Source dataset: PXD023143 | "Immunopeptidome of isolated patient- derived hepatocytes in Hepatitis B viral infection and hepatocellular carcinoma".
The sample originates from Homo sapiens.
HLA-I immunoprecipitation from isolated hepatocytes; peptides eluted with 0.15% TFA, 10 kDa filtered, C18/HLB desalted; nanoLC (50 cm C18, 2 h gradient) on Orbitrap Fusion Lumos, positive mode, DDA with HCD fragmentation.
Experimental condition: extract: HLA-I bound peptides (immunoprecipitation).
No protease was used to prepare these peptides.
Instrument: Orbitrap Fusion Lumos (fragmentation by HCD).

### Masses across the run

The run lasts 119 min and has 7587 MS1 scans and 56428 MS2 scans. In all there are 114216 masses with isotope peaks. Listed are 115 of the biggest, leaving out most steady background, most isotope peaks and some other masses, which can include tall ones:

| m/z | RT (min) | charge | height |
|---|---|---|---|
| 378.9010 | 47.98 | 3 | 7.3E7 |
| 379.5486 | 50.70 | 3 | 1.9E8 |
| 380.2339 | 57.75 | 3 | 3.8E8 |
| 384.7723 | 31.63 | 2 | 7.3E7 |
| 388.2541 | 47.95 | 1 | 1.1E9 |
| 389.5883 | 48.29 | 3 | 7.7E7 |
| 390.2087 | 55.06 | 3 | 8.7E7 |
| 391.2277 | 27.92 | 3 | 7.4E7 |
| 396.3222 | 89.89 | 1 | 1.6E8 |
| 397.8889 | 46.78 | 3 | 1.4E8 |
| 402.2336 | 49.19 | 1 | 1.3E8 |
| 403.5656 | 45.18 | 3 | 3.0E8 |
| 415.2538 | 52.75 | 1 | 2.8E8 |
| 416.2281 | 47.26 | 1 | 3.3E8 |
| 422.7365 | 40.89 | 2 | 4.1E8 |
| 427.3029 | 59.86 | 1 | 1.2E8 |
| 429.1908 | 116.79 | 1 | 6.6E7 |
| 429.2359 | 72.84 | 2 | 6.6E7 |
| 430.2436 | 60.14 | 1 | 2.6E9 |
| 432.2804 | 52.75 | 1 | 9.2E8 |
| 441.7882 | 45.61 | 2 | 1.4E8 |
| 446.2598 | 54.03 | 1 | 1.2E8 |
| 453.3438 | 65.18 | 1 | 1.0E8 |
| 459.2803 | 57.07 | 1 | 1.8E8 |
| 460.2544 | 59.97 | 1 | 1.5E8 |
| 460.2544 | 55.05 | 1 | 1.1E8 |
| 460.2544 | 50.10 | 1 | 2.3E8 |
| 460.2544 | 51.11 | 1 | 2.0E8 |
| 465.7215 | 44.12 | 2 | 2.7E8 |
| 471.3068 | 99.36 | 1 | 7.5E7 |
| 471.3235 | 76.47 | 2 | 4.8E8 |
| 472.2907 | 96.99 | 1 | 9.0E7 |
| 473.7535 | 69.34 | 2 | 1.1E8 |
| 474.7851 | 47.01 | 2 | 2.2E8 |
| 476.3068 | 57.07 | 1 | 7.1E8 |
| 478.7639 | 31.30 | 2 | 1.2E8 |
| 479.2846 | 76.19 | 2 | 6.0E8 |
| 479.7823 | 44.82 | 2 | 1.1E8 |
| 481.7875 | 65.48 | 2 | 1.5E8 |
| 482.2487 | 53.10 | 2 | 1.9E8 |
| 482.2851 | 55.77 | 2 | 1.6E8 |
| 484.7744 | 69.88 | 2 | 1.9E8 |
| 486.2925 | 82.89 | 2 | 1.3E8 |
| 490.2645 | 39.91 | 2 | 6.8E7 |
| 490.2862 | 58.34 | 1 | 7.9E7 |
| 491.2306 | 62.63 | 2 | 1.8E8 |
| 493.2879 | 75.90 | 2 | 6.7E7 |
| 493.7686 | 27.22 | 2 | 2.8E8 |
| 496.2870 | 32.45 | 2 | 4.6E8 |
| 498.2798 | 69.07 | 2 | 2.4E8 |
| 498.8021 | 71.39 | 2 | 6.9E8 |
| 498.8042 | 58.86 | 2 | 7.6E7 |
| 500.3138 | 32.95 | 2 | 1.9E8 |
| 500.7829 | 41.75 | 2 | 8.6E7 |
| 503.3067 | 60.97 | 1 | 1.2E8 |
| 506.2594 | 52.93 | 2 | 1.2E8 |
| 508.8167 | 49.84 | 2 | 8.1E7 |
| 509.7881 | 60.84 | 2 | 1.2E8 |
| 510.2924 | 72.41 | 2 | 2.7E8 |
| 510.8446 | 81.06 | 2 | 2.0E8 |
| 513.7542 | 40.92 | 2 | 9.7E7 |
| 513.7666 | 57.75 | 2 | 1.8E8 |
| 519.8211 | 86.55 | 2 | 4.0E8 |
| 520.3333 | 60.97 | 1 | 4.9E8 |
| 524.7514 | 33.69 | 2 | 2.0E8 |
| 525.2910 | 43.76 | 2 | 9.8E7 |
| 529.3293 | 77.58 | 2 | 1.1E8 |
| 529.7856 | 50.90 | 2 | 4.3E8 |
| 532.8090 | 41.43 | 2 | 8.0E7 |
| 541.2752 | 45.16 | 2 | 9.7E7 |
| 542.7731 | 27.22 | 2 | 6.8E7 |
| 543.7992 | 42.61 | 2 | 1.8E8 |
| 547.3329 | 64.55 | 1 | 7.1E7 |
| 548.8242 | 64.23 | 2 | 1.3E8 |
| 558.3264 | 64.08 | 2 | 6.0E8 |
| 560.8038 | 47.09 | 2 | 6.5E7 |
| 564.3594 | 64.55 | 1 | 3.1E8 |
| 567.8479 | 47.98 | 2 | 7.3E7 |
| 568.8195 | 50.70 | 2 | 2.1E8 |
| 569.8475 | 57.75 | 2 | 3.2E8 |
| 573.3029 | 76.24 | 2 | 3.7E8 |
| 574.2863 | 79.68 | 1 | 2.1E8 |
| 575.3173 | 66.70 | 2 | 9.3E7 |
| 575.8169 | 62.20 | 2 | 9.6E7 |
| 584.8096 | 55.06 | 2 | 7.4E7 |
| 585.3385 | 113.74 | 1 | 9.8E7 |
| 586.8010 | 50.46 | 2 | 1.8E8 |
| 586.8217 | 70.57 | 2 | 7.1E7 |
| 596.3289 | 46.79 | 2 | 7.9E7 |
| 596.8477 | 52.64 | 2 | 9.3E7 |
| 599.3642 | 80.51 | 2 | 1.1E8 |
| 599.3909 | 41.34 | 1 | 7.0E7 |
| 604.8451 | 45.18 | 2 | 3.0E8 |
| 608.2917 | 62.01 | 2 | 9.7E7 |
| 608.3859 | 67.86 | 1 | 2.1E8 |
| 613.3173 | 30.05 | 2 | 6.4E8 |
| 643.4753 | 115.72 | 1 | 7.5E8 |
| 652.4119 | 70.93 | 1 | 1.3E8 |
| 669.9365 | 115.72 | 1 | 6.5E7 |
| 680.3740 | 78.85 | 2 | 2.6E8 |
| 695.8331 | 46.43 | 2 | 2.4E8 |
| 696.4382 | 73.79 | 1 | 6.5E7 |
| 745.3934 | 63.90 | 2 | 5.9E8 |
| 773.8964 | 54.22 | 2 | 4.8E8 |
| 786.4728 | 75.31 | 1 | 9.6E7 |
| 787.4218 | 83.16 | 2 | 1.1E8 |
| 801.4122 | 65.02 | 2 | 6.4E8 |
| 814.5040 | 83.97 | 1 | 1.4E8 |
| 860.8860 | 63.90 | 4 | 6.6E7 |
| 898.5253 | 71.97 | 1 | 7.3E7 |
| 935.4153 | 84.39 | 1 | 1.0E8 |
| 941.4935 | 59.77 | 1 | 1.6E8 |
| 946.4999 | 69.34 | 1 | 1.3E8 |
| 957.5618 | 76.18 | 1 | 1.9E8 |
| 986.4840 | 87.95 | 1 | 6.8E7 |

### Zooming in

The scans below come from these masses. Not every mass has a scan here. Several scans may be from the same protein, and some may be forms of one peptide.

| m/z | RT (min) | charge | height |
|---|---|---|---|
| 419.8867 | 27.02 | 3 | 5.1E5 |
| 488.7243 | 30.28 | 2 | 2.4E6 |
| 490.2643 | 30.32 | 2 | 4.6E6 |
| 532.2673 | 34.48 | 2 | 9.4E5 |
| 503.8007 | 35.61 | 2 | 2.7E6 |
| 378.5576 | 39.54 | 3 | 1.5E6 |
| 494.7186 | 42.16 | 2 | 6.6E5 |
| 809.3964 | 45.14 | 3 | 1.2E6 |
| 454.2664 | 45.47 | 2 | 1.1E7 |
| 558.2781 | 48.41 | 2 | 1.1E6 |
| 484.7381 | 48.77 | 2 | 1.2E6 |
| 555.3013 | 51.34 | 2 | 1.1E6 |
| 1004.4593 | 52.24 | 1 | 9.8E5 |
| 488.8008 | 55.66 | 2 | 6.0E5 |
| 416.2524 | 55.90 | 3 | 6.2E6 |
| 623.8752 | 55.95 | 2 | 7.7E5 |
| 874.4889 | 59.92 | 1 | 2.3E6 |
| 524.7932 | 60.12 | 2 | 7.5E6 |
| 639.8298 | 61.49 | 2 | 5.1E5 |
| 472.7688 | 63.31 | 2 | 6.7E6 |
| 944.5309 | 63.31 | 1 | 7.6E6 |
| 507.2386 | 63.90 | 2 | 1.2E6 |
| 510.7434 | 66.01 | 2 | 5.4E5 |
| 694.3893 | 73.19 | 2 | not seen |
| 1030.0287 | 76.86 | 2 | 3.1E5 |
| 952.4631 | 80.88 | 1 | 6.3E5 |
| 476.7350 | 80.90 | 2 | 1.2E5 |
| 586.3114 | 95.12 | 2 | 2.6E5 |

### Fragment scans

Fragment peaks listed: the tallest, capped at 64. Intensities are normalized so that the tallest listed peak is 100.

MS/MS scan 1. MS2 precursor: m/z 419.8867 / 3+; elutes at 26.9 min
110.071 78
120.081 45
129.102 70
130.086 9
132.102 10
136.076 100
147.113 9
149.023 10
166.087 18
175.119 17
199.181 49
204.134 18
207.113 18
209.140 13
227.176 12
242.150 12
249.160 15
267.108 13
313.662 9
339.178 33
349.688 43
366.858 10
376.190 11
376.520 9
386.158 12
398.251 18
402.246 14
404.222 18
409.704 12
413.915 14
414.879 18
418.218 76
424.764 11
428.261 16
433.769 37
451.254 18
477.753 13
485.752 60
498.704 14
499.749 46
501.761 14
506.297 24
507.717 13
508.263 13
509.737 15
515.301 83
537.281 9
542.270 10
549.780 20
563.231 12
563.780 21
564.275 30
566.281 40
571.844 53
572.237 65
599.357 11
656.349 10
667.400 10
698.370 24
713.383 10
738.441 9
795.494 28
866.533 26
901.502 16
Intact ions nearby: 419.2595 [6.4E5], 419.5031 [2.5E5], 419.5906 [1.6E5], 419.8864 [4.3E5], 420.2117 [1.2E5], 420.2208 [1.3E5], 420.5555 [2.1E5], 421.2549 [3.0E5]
Top candidate: RQQERHYQL [0.95]
Peak assignments: {"y1": 132.102, "b4": 542.270, "b5": 698.370, "b5++": 349.688, "b6++": 418.218, "b7++": 499.749, "b8++": 563.780, "y2-H2O": 242.150, "b6-NH3++": 409.704, "Imm-H": 110.071, "Imm-Y": 136.076}

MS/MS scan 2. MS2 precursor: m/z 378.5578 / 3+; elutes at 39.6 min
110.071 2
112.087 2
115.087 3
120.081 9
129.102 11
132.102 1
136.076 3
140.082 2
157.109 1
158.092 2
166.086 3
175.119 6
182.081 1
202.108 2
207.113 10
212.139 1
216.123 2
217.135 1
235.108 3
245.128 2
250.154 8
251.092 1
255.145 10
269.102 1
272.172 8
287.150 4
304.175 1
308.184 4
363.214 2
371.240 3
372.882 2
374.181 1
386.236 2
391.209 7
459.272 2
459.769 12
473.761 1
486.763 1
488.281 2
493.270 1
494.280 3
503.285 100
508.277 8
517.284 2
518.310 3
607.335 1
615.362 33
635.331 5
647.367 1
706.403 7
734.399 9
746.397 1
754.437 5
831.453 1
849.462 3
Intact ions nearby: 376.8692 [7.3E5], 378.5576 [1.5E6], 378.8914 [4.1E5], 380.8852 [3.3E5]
Top candidate: KSFRPFVPR [0.99]
Peak assignments: {"y1": 175.119, "y2": 272.172, "y3": 371.240, "y4": 518.310, "y5": 615.362, "y5++": 308.184, "y6++": 386.236, "y7++": 459.769, "y8++": 503.285, "y1-H2O": 157.109, "y1-NH3": 158.092, "y2-NH3": 255.145, "y6-NH3": 754.437, "y8-H2O++": 494.280, "b6-NH3": 746.397, "parent-NH3+++": 372.882, "int. SF-CO": 207.113, "int. PF-CO": 217.135, "int. SF": 235.108, "int. PF": 245.128, "int. FR": 304.175, "int. SFR": 391.209, "Imm-R-NH3": 112.087, "Imm-F": 120.081}

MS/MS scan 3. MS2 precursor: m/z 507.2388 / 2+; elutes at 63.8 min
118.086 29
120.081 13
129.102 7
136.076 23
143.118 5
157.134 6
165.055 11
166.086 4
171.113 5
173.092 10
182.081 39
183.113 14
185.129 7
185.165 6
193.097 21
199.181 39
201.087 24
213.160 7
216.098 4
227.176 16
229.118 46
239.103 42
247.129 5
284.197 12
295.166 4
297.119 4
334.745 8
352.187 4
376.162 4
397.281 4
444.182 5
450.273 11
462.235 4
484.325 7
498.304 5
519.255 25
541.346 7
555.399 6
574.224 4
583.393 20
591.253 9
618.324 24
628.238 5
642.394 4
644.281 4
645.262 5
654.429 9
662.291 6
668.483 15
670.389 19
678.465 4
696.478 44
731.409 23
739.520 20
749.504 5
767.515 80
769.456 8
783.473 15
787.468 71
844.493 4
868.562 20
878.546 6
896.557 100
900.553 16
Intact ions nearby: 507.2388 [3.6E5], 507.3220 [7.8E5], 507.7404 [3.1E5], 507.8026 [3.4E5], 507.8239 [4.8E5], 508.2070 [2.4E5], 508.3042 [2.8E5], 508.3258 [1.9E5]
Top candidate: SQNNFALGY [0.99]
Peak assignments: {"y1": 182.081, "y2": 239.103, "y3": 352.187, "b2": 216.098, "b4": 444.182, "b5": 591.253, "b6": 662.291, "b5-NH3": 574.224, "b6-H2O": 644.281, "b6-NH3": 645.262, "Imm-F": 120.081, "Imm-Y": 136.076}
Probable co-eluting peptide: LLTRVIAEV/2 at m/z 507.32, with y1 118.086, b2 227.176, y2 247.129, b4 484.325, b5 583.393, b6 696.478, b7 767.515, y7 787.468, b8 896.557, y8 900.553

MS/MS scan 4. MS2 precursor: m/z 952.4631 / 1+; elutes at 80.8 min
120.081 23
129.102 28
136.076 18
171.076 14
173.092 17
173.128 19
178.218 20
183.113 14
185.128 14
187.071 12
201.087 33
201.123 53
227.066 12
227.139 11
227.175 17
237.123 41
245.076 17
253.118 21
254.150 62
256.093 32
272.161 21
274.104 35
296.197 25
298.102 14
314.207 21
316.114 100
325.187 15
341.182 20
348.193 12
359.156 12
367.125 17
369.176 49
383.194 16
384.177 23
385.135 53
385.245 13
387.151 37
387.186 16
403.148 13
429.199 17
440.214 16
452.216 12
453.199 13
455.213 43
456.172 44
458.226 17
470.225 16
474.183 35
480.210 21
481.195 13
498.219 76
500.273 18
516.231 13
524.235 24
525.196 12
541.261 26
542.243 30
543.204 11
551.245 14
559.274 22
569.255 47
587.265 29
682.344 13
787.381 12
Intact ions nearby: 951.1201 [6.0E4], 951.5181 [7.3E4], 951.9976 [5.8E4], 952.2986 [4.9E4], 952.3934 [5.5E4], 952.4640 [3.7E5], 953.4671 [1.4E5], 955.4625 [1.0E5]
Top candidate: AEDASLLSF [0.99]
Peak assignments: {"y2": 253.118, "b2": 201.087, "b3": 316.114, "b4": 387.151, "b5": 474.183, "b6": 587.265, "b8": 787.381, "y3-H2O": 348.193, "b5-H2O": 456.172, "b6-H2O": 569.255, "b7-H2O": 682.344, "a2": 173.092, "a4": 359.156, "a6": 559.274, "int. ASL-H2O": 254.150, "int. DAS-H2O": 256.093, "int. ASL": 272.161, "int. DAS": 274.104, "int. SLL-H2O": 296.197, "int. SLL": 314.207, "int. ASLL": 385.245, "int. DASL": 387.186, "int. EDAS": 403.148, "Imm-F": 120.081}

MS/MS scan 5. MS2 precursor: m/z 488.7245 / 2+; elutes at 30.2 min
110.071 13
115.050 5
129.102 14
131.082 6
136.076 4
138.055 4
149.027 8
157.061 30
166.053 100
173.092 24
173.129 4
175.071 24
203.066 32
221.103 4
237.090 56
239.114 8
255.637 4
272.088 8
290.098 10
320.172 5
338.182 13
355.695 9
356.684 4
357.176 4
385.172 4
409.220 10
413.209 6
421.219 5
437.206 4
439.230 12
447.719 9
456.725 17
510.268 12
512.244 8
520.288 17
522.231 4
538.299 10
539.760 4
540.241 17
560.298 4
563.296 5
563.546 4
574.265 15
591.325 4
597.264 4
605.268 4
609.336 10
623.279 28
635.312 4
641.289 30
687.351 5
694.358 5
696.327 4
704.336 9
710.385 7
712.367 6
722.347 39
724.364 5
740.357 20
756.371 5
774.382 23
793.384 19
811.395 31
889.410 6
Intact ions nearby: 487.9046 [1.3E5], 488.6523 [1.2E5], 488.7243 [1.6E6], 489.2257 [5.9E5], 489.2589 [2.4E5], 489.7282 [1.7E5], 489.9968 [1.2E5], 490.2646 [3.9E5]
Top candidate: SDSIHTVAM[Oxidation] [0.99]
Peak assignments: {"y1": 166.053, "y2": 237.090, "y4": 437.206, "y5": 574.265, "y6": 687.351, "y7": 774.382, "y8": 889.410, "b2": 203.066, "b3": 290.098, "b5": 540.241, "b6": 641.289, "b7": 740.357, "b8": 811.395, "y2-CH4SO": 173.092, "y5-CH4SO": 510.268, "y7-CH4SO": 710.385, "y7-H2O": 756.371, "b3-H2O": 272.088, "b4-H2O": 385.172, "b5-H2O": 522.231, "b6-H2O": 623.279, "b7-H2O": 722.347, "b8-H2O": 793.384, "a2": 175.071, "a5": 512.244, "a7": 712.367, "parent-CH4SO++": 456.725, "int. HT-H2O": 221.103, "int. HT": 239.114, "int. SIH-H2O": 320.172, "int. SIH": 338.182, "int. HTVA": 409.220, "int. SIHT": 439.230, "Imm-H": 110.071}

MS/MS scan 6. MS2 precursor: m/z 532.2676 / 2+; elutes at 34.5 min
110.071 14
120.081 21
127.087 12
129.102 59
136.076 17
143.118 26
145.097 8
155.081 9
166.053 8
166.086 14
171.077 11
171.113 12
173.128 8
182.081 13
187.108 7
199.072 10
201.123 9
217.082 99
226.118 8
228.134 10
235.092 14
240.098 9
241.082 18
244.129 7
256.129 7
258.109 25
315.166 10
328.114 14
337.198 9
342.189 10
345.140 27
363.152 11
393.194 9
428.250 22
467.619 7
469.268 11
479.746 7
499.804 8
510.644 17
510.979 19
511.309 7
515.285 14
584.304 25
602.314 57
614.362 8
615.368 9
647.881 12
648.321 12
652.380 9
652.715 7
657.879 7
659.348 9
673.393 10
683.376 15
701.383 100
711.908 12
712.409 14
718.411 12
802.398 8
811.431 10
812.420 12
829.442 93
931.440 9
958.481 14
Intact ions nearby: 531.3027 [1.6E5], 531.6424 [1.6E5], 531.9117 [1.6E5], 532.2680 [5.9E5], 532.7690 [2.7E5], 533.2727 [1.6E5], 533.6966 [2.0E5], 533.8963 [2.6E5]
Top candidate: KDALSSVQES [0.99]
Peak assignments: {"y2": 235.092, "y3": 363.152, "b2": 244.129, "b3": 315.166, "b4": 428.250, "b5": 515.285, "b6": 602.314, "b7": 701.383, "b8": 829.442, "b9": 958.481, "b9++": 479.746, "y2-H2O": 217.082, "y3-H2O": 345.140, "y8-H2O": 802.398, "b2-H2O": 226.118, "b6-H2O": 584.304, "b7-H2O": 683.376, "b7-H2O++": 342.189, "b8-H2O": 811.431, "b8-NH3": 812.420, "a7": 673.393, "int. LS-CO": 173.128, "int. SV": 187.108, "int. LS": 201.123, "int. VQ": 228.134, "int. QE-H2O": 240.098, "int. QE": 258.109}

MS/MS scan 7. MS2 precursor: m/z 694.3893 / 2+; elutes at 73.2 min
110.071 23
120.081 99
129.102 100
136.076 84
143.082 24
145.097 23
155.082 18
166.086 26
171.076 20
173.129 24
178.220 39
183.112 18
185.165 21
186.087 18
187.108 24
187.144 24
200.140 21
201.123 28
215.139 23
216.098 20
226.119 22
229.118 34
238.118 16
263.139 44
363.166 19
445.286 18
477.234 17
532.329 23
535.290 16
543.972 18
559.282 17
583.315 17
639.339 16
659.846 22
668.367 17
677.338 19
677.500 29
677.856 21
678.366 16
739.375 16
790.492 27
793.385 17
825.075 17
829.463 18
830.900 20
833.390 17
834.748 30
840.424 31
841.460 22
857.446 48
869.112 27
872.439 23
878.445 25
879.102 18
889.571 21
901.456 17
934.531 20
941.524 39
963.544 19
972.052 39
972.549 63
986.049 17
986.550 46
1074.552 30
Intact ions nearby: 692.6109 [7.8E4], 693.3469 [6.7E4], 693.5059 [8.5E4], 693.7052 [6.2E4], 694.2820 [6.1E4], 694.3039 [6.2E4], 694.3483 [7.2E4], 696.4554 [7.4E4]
Top candidate: no confident match

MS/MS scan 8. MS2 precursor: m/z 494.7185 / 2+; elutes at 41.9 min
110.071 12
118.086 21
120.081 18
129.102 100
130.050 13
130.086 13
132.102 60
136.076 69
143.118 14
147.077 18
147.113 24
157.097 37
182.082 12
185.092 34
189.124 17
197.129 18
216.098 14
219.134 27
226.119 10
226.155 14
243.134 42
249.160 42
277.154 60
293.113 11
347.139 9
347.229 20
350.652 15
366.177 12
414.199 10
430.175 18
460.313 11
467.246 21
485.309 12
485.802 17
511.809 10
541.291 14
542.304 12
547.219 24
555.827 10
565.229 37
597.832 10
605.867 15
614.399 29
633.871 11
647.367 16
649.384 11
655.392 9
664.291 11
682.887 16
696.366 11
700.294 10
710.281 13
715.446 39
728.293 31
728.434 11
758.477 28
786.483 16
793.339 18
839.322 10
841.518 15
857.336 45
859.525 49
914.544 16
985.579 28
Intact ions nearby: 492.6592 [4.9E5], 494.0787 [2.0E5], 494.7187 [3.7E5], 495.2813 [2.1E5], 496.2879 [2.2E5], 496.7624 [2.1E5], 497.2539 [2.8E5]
Top candidate: KDSM[Oxidation]SYEL [0.90]
Peak assignments: {"y1": 132.102, "b5": 565.229, "b6": 728.293, "b7": 857.336, "y2-H2O": 243.134, "b2-H2O": 226.119, "b4-CH4SO": 414.199, "b5-H2O": 547.219, "b6-CH4SO": 664.291, "b6-H2O": 710.281, "b7-CH4SO": 793.339, "b7-H2O": 839.322, "a6": 700.294, "Imm-Y": 136.076}

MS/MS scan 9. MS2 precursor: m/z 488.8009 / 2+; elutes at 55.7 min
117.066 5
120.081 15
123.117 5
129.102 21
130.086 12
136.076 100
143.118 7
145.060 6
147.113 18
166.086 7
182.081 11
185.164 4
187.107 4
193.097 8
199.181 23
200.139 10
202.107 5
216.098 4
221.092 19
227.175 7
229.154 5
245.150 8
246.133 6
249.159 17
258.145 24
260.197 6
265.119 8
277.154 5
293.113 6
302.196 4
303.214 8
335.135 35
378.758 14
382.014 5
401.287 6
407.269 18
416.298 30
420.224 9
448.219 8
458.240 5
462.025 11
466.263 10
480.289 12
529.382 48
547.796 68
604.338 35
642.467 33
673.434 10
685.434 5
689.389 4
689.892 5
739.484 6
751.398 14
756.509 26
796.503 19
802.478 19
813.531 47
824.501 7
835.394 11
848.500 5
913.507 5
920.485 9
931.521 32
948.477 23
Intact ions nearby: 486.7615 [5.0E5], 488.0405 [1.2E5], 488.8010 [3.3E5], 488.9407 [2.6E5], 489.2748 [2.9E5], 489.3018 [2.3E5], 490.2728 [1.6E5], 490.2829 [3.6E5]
Top candidate: YGNLILRK [0.99]
Peak assignments: {"y1": 147.113, "y2": 303.214, "y3": 416.298, "y4": 529.382, "y5": 642.467, "y6": 756.509, "y6++": 378.758, "y7": 813.531, "y7++": 407.269, "b2": 221.092, "b3": 335.135, "b4": 448.219, "y1-H2O": 129.102, "y1-NH3": 130.086, "y6-NH3": 739.484, "y7-NH3": 796.503, "a2": 193.097, "a4": 420.224, "parent-NH3++": 480.289, "int. LI-CO": 199.181, "int. LI": 227.175, "Imm-Y": 136.076}

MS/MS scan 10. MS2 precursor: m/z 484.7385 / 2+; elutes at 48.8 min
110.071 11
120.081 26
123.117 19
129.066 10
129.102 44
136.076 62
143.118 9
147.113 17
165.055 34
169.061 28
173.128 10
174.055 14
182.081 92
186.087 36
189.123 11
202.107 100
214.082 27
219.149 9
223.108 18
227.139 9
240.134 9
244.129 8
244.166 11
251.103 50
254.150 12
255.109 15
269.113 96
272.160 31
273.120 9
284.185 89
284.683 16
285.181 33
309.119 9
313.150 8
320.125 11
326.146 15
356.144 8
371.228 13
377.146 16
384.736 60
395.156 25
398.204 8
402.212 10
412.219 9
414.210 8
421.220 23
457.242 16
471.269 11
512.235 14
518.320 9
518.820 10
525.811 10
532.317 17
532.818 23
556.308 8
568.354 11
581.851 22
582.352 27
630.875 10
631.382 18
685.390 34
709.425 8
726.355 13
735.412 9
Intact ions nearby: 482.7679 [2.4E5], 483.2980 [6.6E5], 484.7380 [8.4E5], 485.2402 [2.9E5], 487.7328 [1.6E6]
Top candidate: GQSALVGSSY [0.99]
Peak assignments: {"y1": 182.081, "y2": 269.113, "y3": 356.144, "y5": 512.235, "b2": 186.087, "b3": 273.120, "b5": 457.242, "b6": 556.308, "y2-H2O": 251.103, "y4-H2O": 395.156, "b2-NH3": 169.061, "b3-H2O": 255.109, "b4-H2O": 326.146, "int. VGS": 244.129, "int. SAL-H2O": 254.150, "int. SAL": 272.160, "int. SALV": 371.228, "Imm-Y": 136.076}

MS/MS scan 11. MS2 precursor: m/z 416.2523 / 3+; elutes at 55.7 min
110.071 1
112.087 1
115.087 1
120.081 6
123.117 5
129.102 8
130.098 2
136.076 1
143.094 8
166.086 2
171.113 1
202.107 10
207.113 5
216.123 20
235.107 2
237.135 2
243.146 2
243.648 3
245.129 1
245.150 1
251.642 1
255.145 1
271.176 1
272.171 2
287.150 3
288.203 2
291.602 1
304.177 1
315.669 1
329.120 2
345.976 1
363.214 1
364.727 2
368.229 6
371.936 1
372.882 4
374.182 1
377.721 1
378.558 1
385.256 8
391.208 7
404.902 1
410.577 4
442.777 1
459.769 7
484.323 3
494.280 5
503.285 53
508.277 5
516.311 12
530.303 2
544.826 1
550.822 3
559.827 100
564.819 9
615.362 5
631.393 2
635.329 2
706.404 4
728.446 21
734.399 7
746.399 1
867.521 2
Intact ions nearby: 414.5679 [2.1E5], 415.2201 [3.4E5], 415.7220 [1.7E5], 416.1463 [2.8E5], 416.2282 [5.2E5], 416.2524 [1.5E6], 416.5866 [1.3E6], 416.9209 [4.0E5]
Against scan 2, this peptide measures about 113.08 Da heavier. Shifted by that mass: scan 2's y1 to 288.203 (y2 here), y2 to 385.256 (y3 here), y3 to 484.323 (y4 here), y4 to 631.393 (y5 here), y5 to 728.446 (y6 here).
Top candidate: KSFRPFVPRL [0.99]
Peak assignments: {"y2": 288.203, "y3": 385.256, "y4": 484.323, "y5": 631.393, "y6": 728.446, "y6++": 364.727, "y7++": 442.777, "y8++": 516.311, "y9++": 559.827, "y2-NH3": 271.176, "y3-NH3": 368.229, "y7-NH3": 867.521, "y9-H2O++": 550.822, "b4-NH3++": 251.642, "b6-NH3": 746.399, "parent-NH3+++": 410.577, "int. SF-CO": 207.113, "int. SF": 235.107, "int. PF": 245.129, "int. FR": 304.177, "int. SFR": 391.208, "Imm-R-NH3": 112.087, "Imm-F": 120.081}

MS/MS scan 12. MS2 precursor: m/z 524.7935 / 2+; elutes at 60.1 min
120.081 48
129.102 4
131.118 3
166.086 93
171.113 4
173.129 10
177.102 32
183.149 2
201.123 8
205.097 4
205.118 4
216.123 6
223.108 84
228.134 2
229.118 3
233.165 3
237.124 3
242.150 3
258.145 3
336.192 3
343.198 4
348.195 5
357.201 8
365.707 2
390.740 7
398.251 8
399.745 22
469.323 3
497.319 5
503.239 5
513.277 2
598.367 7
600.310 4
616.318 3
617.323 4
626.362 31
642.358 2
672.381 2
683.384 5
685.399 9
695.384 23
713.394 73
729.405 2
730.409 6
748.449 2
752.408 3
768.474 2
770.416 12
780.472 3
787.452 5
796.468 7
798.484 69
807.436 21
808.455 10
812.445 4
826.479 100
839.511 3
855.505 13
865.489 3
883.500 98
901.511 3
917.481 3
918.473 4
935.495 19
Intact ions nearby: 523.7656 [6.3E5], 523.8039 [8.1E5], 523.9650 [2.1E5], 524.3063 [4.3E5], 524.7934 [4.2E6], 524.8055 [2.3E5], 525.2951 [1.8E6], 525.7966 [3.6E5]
Top candidate: IQRVESLGF [0.99]
Peak assignments: {"y1": 166.086, "y2": 223.108, "y3": 336.192, "y7": 807.436, "y8": 935.495, "b2": 242.150, "b3": 398.251, "b4": 497.319, "b5": 626.362, "b6": 713.394, "b6++": 357.201, "b7": 826.479, "b8": 883.500, "y2-H2O": 205.097, "y8-H2O": 917.481, "y8-NH3": 918.473, "b6-H2O": 695.384, "b6-H2O++": 348.195, "b8-H2O": 865.489, "a4": 469.323, "a5": 598.367, "a6": 685.399, "a7": 798.484, "a8": 855.505, "int. LG": 171.113, "int. SL-CO": 173.129, "int. SL": 201.123, "int. VE": 229.118, "int. SLG": 258.145, "int. QRVE": 513.277, "Imm-F": 120.081}

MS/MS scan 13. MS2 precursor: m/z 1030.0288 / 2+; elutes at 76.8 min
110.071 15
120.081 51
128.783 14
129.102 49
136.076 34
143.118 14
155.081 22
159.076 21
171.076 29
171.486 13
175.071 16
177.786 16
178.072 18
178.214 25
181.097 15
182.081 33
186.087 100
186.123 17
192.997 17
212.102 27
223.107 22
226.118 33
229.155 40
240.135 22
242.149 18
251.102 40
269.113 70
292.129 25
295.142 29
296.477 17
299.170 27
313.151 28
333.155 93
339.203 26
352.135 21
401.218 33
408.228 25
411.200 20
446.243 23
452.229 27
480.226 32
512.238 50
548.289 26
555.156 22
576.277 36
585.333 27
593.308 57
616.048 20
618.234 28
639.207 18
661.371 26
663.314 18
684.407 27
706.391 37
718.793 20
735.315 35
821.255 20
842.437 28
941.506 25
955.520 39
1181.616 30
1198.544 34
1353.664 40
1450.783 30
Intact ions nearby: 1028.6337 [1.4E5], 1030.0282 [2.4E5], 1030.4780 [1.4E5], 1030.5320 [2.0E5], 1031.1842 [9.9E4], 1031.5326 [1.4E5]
Against scan 10, this peptide measures about 1090.58 Da heavier. The peaks in common include scan 10's b2, y1, y2 and y5.
Top candidate: GQFFLIQEKGQSALVGSSY [0.90]
Peak assignments: {"y1": 182.081, "y2": 269.113, "y5": 512.238, "y13": 1353.664, "b2": 186.087, "b3": 333.155, "b4": 480.226, "b5": 593.308, "b6": 706.391, "y2-H2O": 251.102, "b5-NH3": 576.277, "a4": 452.229, "int. FFL": 408.228, "Imm-F": 120.081, "Imm-Y": 136.076}

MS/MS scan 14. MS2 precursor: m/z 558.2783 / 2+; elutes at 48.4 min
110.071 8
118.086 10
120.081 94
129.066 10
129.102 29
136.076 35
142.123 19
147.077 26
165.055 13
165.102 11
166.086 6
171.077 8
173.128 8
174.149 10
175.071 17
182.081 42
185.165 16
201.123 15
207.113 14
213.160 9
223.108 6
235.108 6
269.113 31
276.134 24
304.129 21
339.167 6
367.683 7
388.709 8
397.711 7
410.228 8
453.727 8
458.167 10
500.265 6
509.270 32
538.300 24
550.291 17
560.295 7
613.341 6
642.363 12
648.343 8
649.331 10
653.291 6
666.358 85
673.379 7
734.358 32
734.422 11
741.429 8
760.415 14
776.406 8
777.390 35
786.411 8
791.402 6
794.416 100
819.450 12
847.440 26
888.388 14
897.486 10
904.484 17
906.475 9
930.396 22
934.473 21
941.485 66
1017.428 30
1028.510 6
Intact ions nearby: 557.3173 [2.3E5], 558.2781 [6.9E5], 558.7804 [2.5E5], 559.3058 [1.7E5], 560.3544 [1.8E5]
Top candidate: SSFQQRLSY [0.99]
Peak assignments: {"y1": 182.081, "y2": 269.113, "y4": 538.300, "y5": 666.358, "y6": 794.416, "y6++": 397.711, "y7": 941.485, "y8": 1028.510, "b2": 175.071, "b6": 734.358, "b6++": 367.683, "b7": 847.440, "b8": 934.473, "y5-H2O": 648.343, "y5-NH3": 649.331, "y6-H2O": 776.406, "y6-NH3": 777.390, "y6-H2O++": 388.709, "b3-H2O": 304.129, "a2": 147.077, "a7": 819.450, "a8": 906.475, "int. LS-CO": 173.128, "int. LS": 201.123, "int. SF-CO": 207.113, "int. SF": 235.108, "int. FQ": 276.134, "int. FQQR": 560.295, "Imm-F": 120.081, "Imm-Y": 136.076}

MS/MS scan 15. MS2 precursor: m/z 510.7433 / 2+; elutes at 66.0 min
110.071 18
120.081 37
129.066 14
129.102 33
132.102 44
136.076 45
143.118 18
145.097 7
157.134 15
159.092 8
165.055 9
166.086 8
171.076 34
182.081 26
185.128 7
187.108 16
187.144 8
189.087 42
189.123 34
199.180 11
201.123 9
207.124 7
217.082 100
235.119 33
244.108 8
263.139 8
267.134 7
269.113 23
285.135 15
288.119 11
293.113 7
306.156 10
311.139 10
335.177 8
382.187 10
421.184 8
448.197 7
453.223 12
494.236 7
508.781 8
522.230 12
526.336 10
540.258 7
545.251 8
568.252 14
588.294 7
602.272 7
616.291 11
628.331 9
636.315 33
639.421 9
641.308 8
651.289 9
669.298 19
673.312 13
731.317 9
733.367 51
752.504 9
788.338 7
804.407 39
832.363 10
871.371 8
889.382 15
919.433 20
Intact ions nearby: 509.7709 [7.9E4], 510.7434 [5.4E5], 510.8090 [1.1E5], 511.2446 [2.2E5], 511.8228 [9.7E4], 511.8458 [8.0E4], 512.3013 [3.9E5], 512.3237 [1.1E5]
Top candidate: TDAPHFYGL [0.99]
Peak assignments: {"y1": 132.102, "y2": 189.123, "y5": 636.315, "y6": 733.367, "y7": 804.407, "y8": 919.433, "b2": 217.082, "b3": 288.119, "b5": 522.230, "b6": 669.298, "b7": 832.363, "b8": 889.382, "b6-H2O": 651.289, "b8-H2O": 871.371, "a2": 189.087, "a5": 494.236, "a6": 641.308, "int. PH-CO": 207.124, "int. PH": 235.119, "int. HF": 285.135, "int. APH": 306.156, "int. FY": 311.139, "int. PHF": 382.187, "int. DAPH": 421.184, "int. HFY": 448.197, "int. APHF": 453.223, "int. PHFY": 545.251, "int. PHFYG": 602.272, "Imm-H": 110.071, "Imm-F": 120.081, "Imm-Y": 136.076}

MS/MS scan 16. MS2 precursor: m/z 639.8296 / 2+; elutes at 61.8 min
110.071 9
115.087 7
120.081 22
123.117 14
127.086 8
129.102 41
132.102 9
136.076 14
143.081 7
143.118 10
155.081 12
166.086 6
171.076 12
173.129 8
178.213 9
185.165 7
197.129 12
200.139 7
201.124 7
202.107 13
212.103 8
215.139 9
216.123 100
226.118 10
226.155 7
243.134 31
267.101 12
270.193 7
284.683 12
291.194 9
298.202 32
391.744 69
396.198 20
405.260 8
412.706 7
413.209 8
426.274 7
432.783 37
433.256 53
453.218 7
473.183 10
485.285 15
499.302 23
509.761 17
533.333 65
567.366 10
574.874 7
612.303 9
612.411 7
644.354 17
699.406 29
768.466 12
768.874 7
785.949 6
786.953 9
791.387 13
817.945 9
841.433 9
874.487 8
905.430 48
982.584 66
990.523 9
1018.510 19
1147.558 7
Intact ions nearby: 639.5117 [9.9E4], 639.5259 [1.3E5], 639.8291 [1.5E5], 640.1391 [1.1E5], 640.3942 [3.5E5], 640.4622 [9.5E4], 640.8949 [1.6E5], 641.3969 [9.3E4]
Top candidate: RLYPNM[Oxidation]NLEL [0.99]
Peak assignments: {"y1": 132.102, "b2": 270.193, "b3": 433.256, "b5": 644.354, "b6": 791.387, "b6++": 396.198, "b7": 905.430, "b7++": 453.218, "b8": 1018.510, "b8++": 509.761, "b9": 1147.558, "y2-H2O": 243.134, "b7-CH4SO": 841.433, "a3": 405.260, "a8": 990.523, "int. PNM[Oxidation]N": 473.183, "Imm-Y": 136.076}

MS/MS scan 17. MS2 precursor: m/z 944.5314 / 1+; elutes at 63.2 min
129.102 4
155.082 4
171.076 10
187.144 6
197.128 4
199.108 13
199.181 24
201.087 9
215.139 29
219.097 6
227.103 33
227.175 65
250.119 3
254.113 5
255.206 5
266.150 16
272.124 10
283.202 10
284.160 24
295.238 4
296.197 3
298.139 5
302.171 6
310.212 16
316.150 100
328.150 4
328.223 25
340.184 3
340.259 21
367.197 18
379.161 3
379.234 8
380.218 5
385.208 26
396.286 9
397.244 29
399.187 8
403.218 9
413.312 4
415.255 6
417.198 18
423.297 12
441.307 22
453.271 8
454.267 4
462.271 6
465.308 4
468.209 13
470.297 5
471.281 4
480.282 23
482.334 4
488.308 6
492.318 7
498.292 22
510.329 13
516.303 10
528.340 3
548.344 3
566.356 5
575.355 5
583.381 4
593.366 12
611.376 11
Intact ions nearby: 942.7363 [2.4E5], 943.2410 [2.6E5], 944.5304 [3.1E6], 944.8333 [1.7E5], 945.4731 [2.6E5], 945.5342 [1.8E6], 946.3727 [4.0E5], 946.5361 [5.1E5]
Top candidate: LLLTSTPEA [0.99]
Peak assignments: {"y2": 219.097, "y3": 316.150, "y4": 417.198, "b2": 227.175, "b3": 340.259, "b4": 441.307, "b5": 528.340, "y2-H2O": 201.087, "y3-H2O": 298.139, "y4-H2O": 399.187, "b4-H2O": 423.297, "b5-H2O": 510.329, "b6-H2O": 611.376, "a2": 199.181, "a4": 413.312, "int. LTS-H2O": 284.160, "int. LTS": 302.171, "int. LLT-H2O": 310.212, "int. TPE": 328.150, "int. LLT": 328.223, "int. LTST": 403.218, "int. LLTS": 415.255}

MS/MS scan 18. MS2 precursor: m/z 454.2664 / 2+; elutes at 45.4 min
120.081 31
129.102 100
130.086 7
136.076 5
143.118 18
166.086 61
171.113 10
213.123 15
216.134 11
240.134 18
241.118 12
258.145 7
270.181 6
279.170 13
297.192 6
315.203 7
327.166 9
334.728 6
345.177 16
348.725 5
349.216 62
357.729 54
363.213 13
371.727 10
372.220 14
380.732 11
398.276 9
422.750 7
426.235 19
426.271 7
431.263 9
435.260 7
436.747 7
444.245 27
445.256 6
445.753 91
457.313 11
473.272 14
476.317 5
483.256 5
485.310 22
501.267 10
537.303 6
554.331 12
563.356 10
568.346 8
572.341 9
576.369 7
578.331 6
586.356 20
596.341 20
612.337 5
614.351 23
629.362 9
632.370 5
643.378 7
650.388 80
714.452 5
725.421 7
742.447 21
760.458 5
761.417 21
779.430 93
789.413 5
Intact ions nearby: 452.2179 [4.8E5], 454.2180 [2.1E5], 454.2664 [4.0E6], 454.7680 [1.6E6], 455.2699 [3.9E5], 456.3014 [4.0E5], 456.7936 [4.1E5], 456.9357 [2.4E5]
Top candidate: KESKVGLF [0.99]
Peak assignments: {"y1": 166.086, "y2": 279.170, "y4": 435.260, "y5": 563.356, "y6": 650.388, "y7": 779.430, "b2": 258.145, "b3": 345.177, "b4": 473.272, "b5": 572.341, "b6": 629.362, "b7": 742.447, "b7++": 371.727, "y7-H2O": 761.417, "b2-H2O": 240.134, "b2-NH3": 241.118, "b3-H2O": 327.166, "b5-H2O": 554.331, "b6-NH3": 612.337, "b7-NH3": 725.421, "b7-NH3++": 363.213, "a7": 714.452, "parent-NH3++": 445.753, "int. GL-CO": 143.118, "int. GL": 171.113, "int. SK": 216.134, "int. VGL": 270.181, "int. SKV-H2O": 297.192, "int. SKV": 315.203, "int. KVGL": 398.276, "int. ESKV": 444.245, "Imm-F": 120.081}

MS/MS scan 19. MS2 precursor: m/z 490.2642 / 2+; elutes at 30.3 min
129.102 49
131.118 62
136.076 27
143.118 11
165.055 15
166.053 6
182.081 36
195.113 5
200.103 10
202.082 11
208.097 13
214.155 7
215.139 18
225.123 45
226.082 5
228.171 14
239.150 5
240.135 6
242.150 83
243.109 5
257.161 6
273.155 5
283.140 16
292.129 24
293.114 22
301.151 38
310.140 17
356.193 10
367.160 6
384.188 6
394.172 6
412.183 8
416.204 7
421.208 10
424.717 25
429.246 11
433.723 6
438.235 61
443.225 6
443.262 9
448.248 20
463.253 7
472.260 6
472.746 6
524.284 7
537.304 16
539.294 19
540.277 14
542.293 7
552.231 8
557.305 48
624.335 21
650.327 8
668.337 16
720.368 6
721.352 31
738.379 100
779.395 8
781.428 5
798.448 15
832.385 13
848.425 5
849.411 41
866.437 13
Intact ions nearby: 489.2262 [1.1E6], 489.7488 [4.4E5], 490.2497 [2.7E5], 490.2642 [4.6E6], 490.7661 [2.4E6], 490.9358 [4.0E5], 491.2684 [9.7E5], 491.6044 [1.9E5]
Top candidate: LQNSVKQY [0.99]
Peak assignments: {"y1": 182.081, "y2": 310.140, "y3": 438.235, "y4": 537.304, "y5": 624.335, "y6": 738.379, "y7": 866.437, "y7++": 433.723, "b2": 242.150, "b3": 356.193, "b4": 443.225, "b5": 542.293, "b7": 798.448, "y2-H2O": 292.129, "y2-NH3": 293.114, "y3-NH3": 421.208, "y6-H2O": 720.368, "y6-NH3": 721.352, "y7-H2O": 848.425, "y7-NH3": 849.411, "y7-H2O++": 424.717, "b2-NH3": 225.123, "b5-H2O": 524.284, "b7-NH3": 781.428, "a2": 214.155, "int. NS": 202.082, "int. VK": 228.171, "int. QN": 243.109, "int. KQ": 257.161, "int. NSV-H2O": 283.140, "int. NSV": 301.151, "int. NSVK": 429.246, "int. SVKQ": 443.262, "Imm-Y": 136.076}

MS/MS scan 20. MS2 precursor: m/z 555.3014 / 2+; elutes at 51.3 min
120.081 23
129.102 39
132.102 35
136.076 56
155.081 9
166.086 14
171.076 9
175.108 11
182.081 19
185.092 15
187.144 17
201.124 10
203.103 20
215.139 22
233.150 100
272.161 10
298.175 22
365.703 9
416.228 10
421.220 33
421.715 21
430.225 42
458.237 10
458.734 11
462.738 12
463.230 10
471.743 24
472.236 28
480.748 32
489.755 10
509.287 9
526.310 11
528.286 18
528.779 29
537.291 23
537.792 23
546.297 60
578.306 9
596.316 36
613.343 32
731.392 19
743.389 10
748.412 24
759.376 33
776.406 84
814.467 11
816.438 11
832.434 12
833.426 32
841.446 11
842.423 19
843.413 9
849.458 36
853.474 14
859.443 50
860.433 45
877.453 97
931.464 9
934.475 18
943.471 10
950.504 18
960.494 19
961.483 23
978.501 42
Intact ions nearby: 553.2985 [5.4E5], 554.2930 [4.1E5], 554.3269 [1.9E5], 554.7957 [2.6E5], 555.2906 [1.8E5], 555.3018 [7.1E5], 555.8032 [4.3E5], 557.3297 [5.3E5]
Top candidate: QQRLSYTTL [0.99]
Peak assignments: {"y1": 132.102, "y2": 233.150, "y7": 853.474, "b4": 526.310, "b5": 613.343, "b6": 776.406, "b7": 877.453, "b8": 978.501, "b8++": 489.755, "y2-H2O": 215.139, "b4-NH3": 509.287, "b5-NH3": 596.316, "b6-NH3": 759.376, "b7-H2O": 859.443, "b7-NH3": 860.433, "b7-H2O++": 430.225, "b8-H2O": 960.494, "b8-NH3": 961.483, "b8-H2O++": 480.748, "a6": 748.412, "a7": 849.458, "a8": 950.504, "parent-H2O++": 546.297, "int. TT-CO": 175.108, "int. TT-H2O": 185.092, "int. LS": 201.124, "int. TT": 203.103, "Imm-Y": 136.076}

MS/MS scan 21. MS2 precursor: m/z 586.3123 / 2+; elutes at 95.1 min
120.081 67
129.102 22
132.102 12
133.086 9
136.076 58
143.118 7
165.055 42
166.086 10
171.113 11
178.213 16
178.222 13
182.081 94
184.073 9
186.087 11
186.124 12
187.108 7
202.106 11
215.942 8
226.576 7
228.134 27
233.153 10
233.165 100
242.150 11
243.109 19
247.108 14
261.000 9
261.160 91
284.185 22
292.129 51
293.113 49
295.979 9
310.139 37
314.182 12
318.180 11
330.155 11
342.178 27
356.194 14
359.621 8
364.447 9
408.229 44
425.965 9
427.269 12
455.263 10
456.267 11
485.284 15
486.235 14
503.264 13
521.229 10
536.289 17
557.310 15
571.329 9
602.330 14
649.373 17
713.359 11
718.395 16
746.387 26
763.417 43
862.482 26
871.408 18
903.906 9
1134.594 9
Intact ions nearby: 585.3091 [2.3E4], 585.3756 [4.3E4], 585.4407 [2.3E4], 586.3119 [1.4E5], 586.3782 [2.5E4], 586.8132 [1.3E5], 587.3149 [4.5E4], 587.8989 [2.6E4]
Top candidate: FLFLGANVQY [0.99]
Peak assignments: {"y1": 182.081, "y2": 310.139, "b2": 261.160, "b3": 408.229, "b6": 649.373, "b7": 763.417, "b8": 862.482, "y2-H2O": 292.129, "y2-NH3": 293.113, "b7-NH3": 746.387, "a2": 233.165, "int. LG-CO": 143.118, "int. LG": 171.113, "int. AN": 186.087, "int. VQ": 228.134, "int. LGA": 242.150, "int. GAN": 243.109, "int. FLG": 318.180, "int. NVQ": 342.178, "int. LGAN": 356.194, "Imm-F": 120.081, "Imm-Y": 136.076}

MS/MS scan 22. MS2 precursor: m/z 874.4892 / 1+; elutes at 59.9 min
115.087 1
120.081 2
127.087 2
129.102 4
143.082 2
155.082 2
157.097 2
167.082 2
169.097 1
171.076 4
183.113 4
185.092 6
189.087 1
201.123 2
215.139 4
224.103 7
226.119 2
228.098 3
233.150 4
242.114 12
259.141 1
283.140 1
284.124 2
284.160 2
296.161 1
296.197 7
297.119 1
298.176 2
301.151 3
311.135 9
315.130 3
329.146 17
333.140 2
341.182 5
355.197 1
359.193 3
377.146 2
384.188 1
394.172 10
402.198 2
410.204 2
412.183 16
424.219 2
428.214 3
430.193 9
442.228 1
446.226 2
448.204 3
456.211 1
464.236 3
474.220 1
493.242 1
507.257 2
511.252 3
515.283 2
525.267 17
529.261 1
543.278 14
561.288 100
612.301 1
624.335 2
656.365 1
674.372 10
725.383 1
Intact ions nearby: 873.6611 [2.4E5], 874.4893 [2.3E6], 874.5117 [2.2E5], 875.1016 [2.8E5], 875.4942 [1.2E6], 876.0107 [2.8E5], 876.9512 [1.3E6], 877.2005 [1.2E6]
Top candidate: VTIPSGSTL [0.99]
Peak assignments: {"y2": 233.150, "y5": 464.236, "y6": 561.288, "y7": 674.372, "b2": 201.123, "y2-H2O": 215.139, "y4-H2O": 359.193, "y5-H2O": 446.226, "y6-H2O": 543.278, "y7-H2O": 656.365, "b7-H2O": 624.335, "b8-H2O": 725.383, "int. PS-CO": 157.097, "int. PS-H2O": 167.082, "int. ST-H2O": 171.076, "int. PS": 185.092, "int. ST": 189.087, "int. PSG-H2O": 224.103, "int. PSG": 242.114, "int. IPS": 298.176, "int. PSGS": 329.146, "int. SGST": 333.140, "int. IPSG": 355.197, "int. PSGST": 430.193}

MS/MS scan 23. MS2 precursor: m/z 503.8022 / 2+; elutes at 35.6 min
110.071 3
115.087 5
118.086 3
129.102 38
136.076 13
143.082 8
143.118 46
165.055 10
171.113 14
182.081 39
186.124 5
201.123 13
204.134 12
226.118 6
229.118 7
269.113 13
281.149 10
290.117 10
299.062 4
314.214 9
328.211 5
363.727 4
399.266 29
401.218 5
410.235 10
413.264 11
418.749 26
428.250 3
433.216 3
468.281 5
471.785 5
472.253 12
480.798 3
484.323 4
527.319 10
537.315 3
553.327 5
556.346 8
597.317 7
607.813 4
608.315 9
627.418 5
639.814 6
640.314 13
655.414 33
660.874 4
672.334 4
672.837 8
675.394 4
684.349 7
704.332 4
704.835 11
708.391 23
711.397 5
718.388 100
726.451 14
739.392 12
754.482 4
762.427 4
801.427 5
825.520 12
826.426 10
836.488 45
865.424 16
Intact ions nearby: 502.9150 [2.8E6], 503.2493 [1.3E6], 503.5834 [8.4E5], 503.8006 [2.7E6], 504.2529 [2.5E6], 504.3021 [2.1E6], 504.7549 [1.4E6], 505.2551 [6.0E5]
Top candidate: AVKGKIEVY [0.99]
Peak assignments: {"y1": 182.081, "y2": 281.149, "y6": 708.391, "y7": 836.488, "y7++": 418.749, "y8++": 468.281, "b2": 171.113, "b5": 484.323, "b7": 726.451, "b7++": 363.727, "b8": 825.520, "b8++": 413.264, "y7-NH3++": 410.235, "a2": 143.118, "int. GKIE": 428.250, "Imm-Y": 136.076}
Probable co-eluting peptide: AAM[Oxidation]PRPVSY/2 at m/z 504.25, with b2 143.082, y2 269.113, b3 290.117, y6 718.388, b7 739.392, b8 826.426, y7 865.424

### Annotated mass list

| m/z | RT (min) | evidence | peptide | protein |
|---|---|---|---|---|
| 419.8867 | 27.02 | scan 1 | RQQERHYQL | DGCR6L (or a close relative) |
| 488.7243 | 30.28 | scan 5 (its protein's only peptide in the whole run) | SDSIHTVAM[Oxidation] | PRDM4 (rests on one peptide) |
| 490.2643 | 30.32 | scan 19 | LQNSVKQY | HNRNPK |
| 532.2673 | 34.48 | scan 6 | KDALSSVQES | APOC3 |
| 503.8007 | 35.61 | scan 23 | AVKGKIEVY | HAO2 |
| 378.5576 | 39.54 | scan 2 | KSFRPFVPR | LBP |
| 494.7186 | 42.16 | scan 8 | KDSM[Oxidation]SYEL | ABCA5 |
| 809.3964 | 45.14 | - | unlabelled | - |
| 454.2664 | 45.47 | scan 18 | KESKVGLF | LBP |
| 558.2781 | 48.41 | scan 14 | SSFQQRLSY | DGCR6L (or a close relative) |
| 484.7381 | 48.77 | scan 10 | GQSALVGSSY | SLC37A4 |
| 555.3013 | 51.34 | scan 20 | QQRLSYTTL | DGCR6L (or a close relative) |
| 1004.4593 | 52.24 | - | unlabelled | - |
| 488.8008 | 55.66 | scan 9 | YGNLILRK | FUOM |
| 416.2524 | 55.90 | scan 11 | KSFRPFVPRL | LBP |
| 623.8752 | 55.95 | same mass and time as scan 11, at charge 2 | KSFRPFVPRL | LBP |
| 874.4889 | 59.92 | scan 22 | VTIPSGSTL | GSDMD |
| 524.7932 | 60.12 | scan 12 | IQRVESLGF | HAO2 |
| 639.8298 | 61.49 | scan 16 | RLYPNM[Oxidation]NLEL | LBP |
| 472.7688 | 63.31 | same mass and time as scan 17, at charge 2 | LLLTSTPEA | LBP |
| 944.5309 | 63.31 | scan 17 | LLLTSTPEA | LBP |
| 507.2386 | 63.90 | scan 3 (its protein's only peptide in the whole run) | SQNNFALGY | VDAC3 (rests on one peptide) |
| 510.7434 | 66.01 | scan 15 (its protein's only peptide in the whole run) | TDAPHFYGL | RTTN (rests on one peptide) |
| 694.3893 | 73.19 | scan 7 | unlabelled | - |
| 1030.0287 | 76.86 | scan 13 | GQFFLIQEKGQSALVGSSY | SLC37A4 |
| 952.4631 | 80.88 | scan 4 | AEDASLLSF | APOC3 |
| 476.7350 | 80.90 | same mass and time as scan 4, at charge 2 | AEDASLLSF | APOC3 |
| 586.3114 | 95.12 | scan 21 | FLFLGANVQY | LBP |

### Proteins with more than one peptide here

- Scans 1, 14 and 20: 3 peptides of Protein DGCR6L (DGCR6L, Q9BY27). These scans cover residues 16-24 and 37-48 of its 220 residues. Each could also come from a close relative.
- Scans 2, 11, 16, 17, 18 and 21: 6 peptides of Lipopolysaccharide-binding protein (LBP, P18428). These scans cover residues 15-23, 319-328, 330-339, 412-419 and 469-478 of its 481 residues.
- Scans 4 and 6: 2 peptides of Apolipoprotein C-III (APOC3, P02656). These scans cover residues 23-31 and 44-53 of its 99 residues.
- Scans 10 and 13: 2 peptides of Glucose-6-phosphate exchanger SLC37A4 (SLC37A4, O43826). These scans cover residues 247-265 of its 429 residues.
- Scans 12 and 23: 2 peptides of 2-Hydroxyacid oxidase 2 (HAO2, Q9NYQ3). These scans cover residues 142-150 and 267-275 of its 351 residues.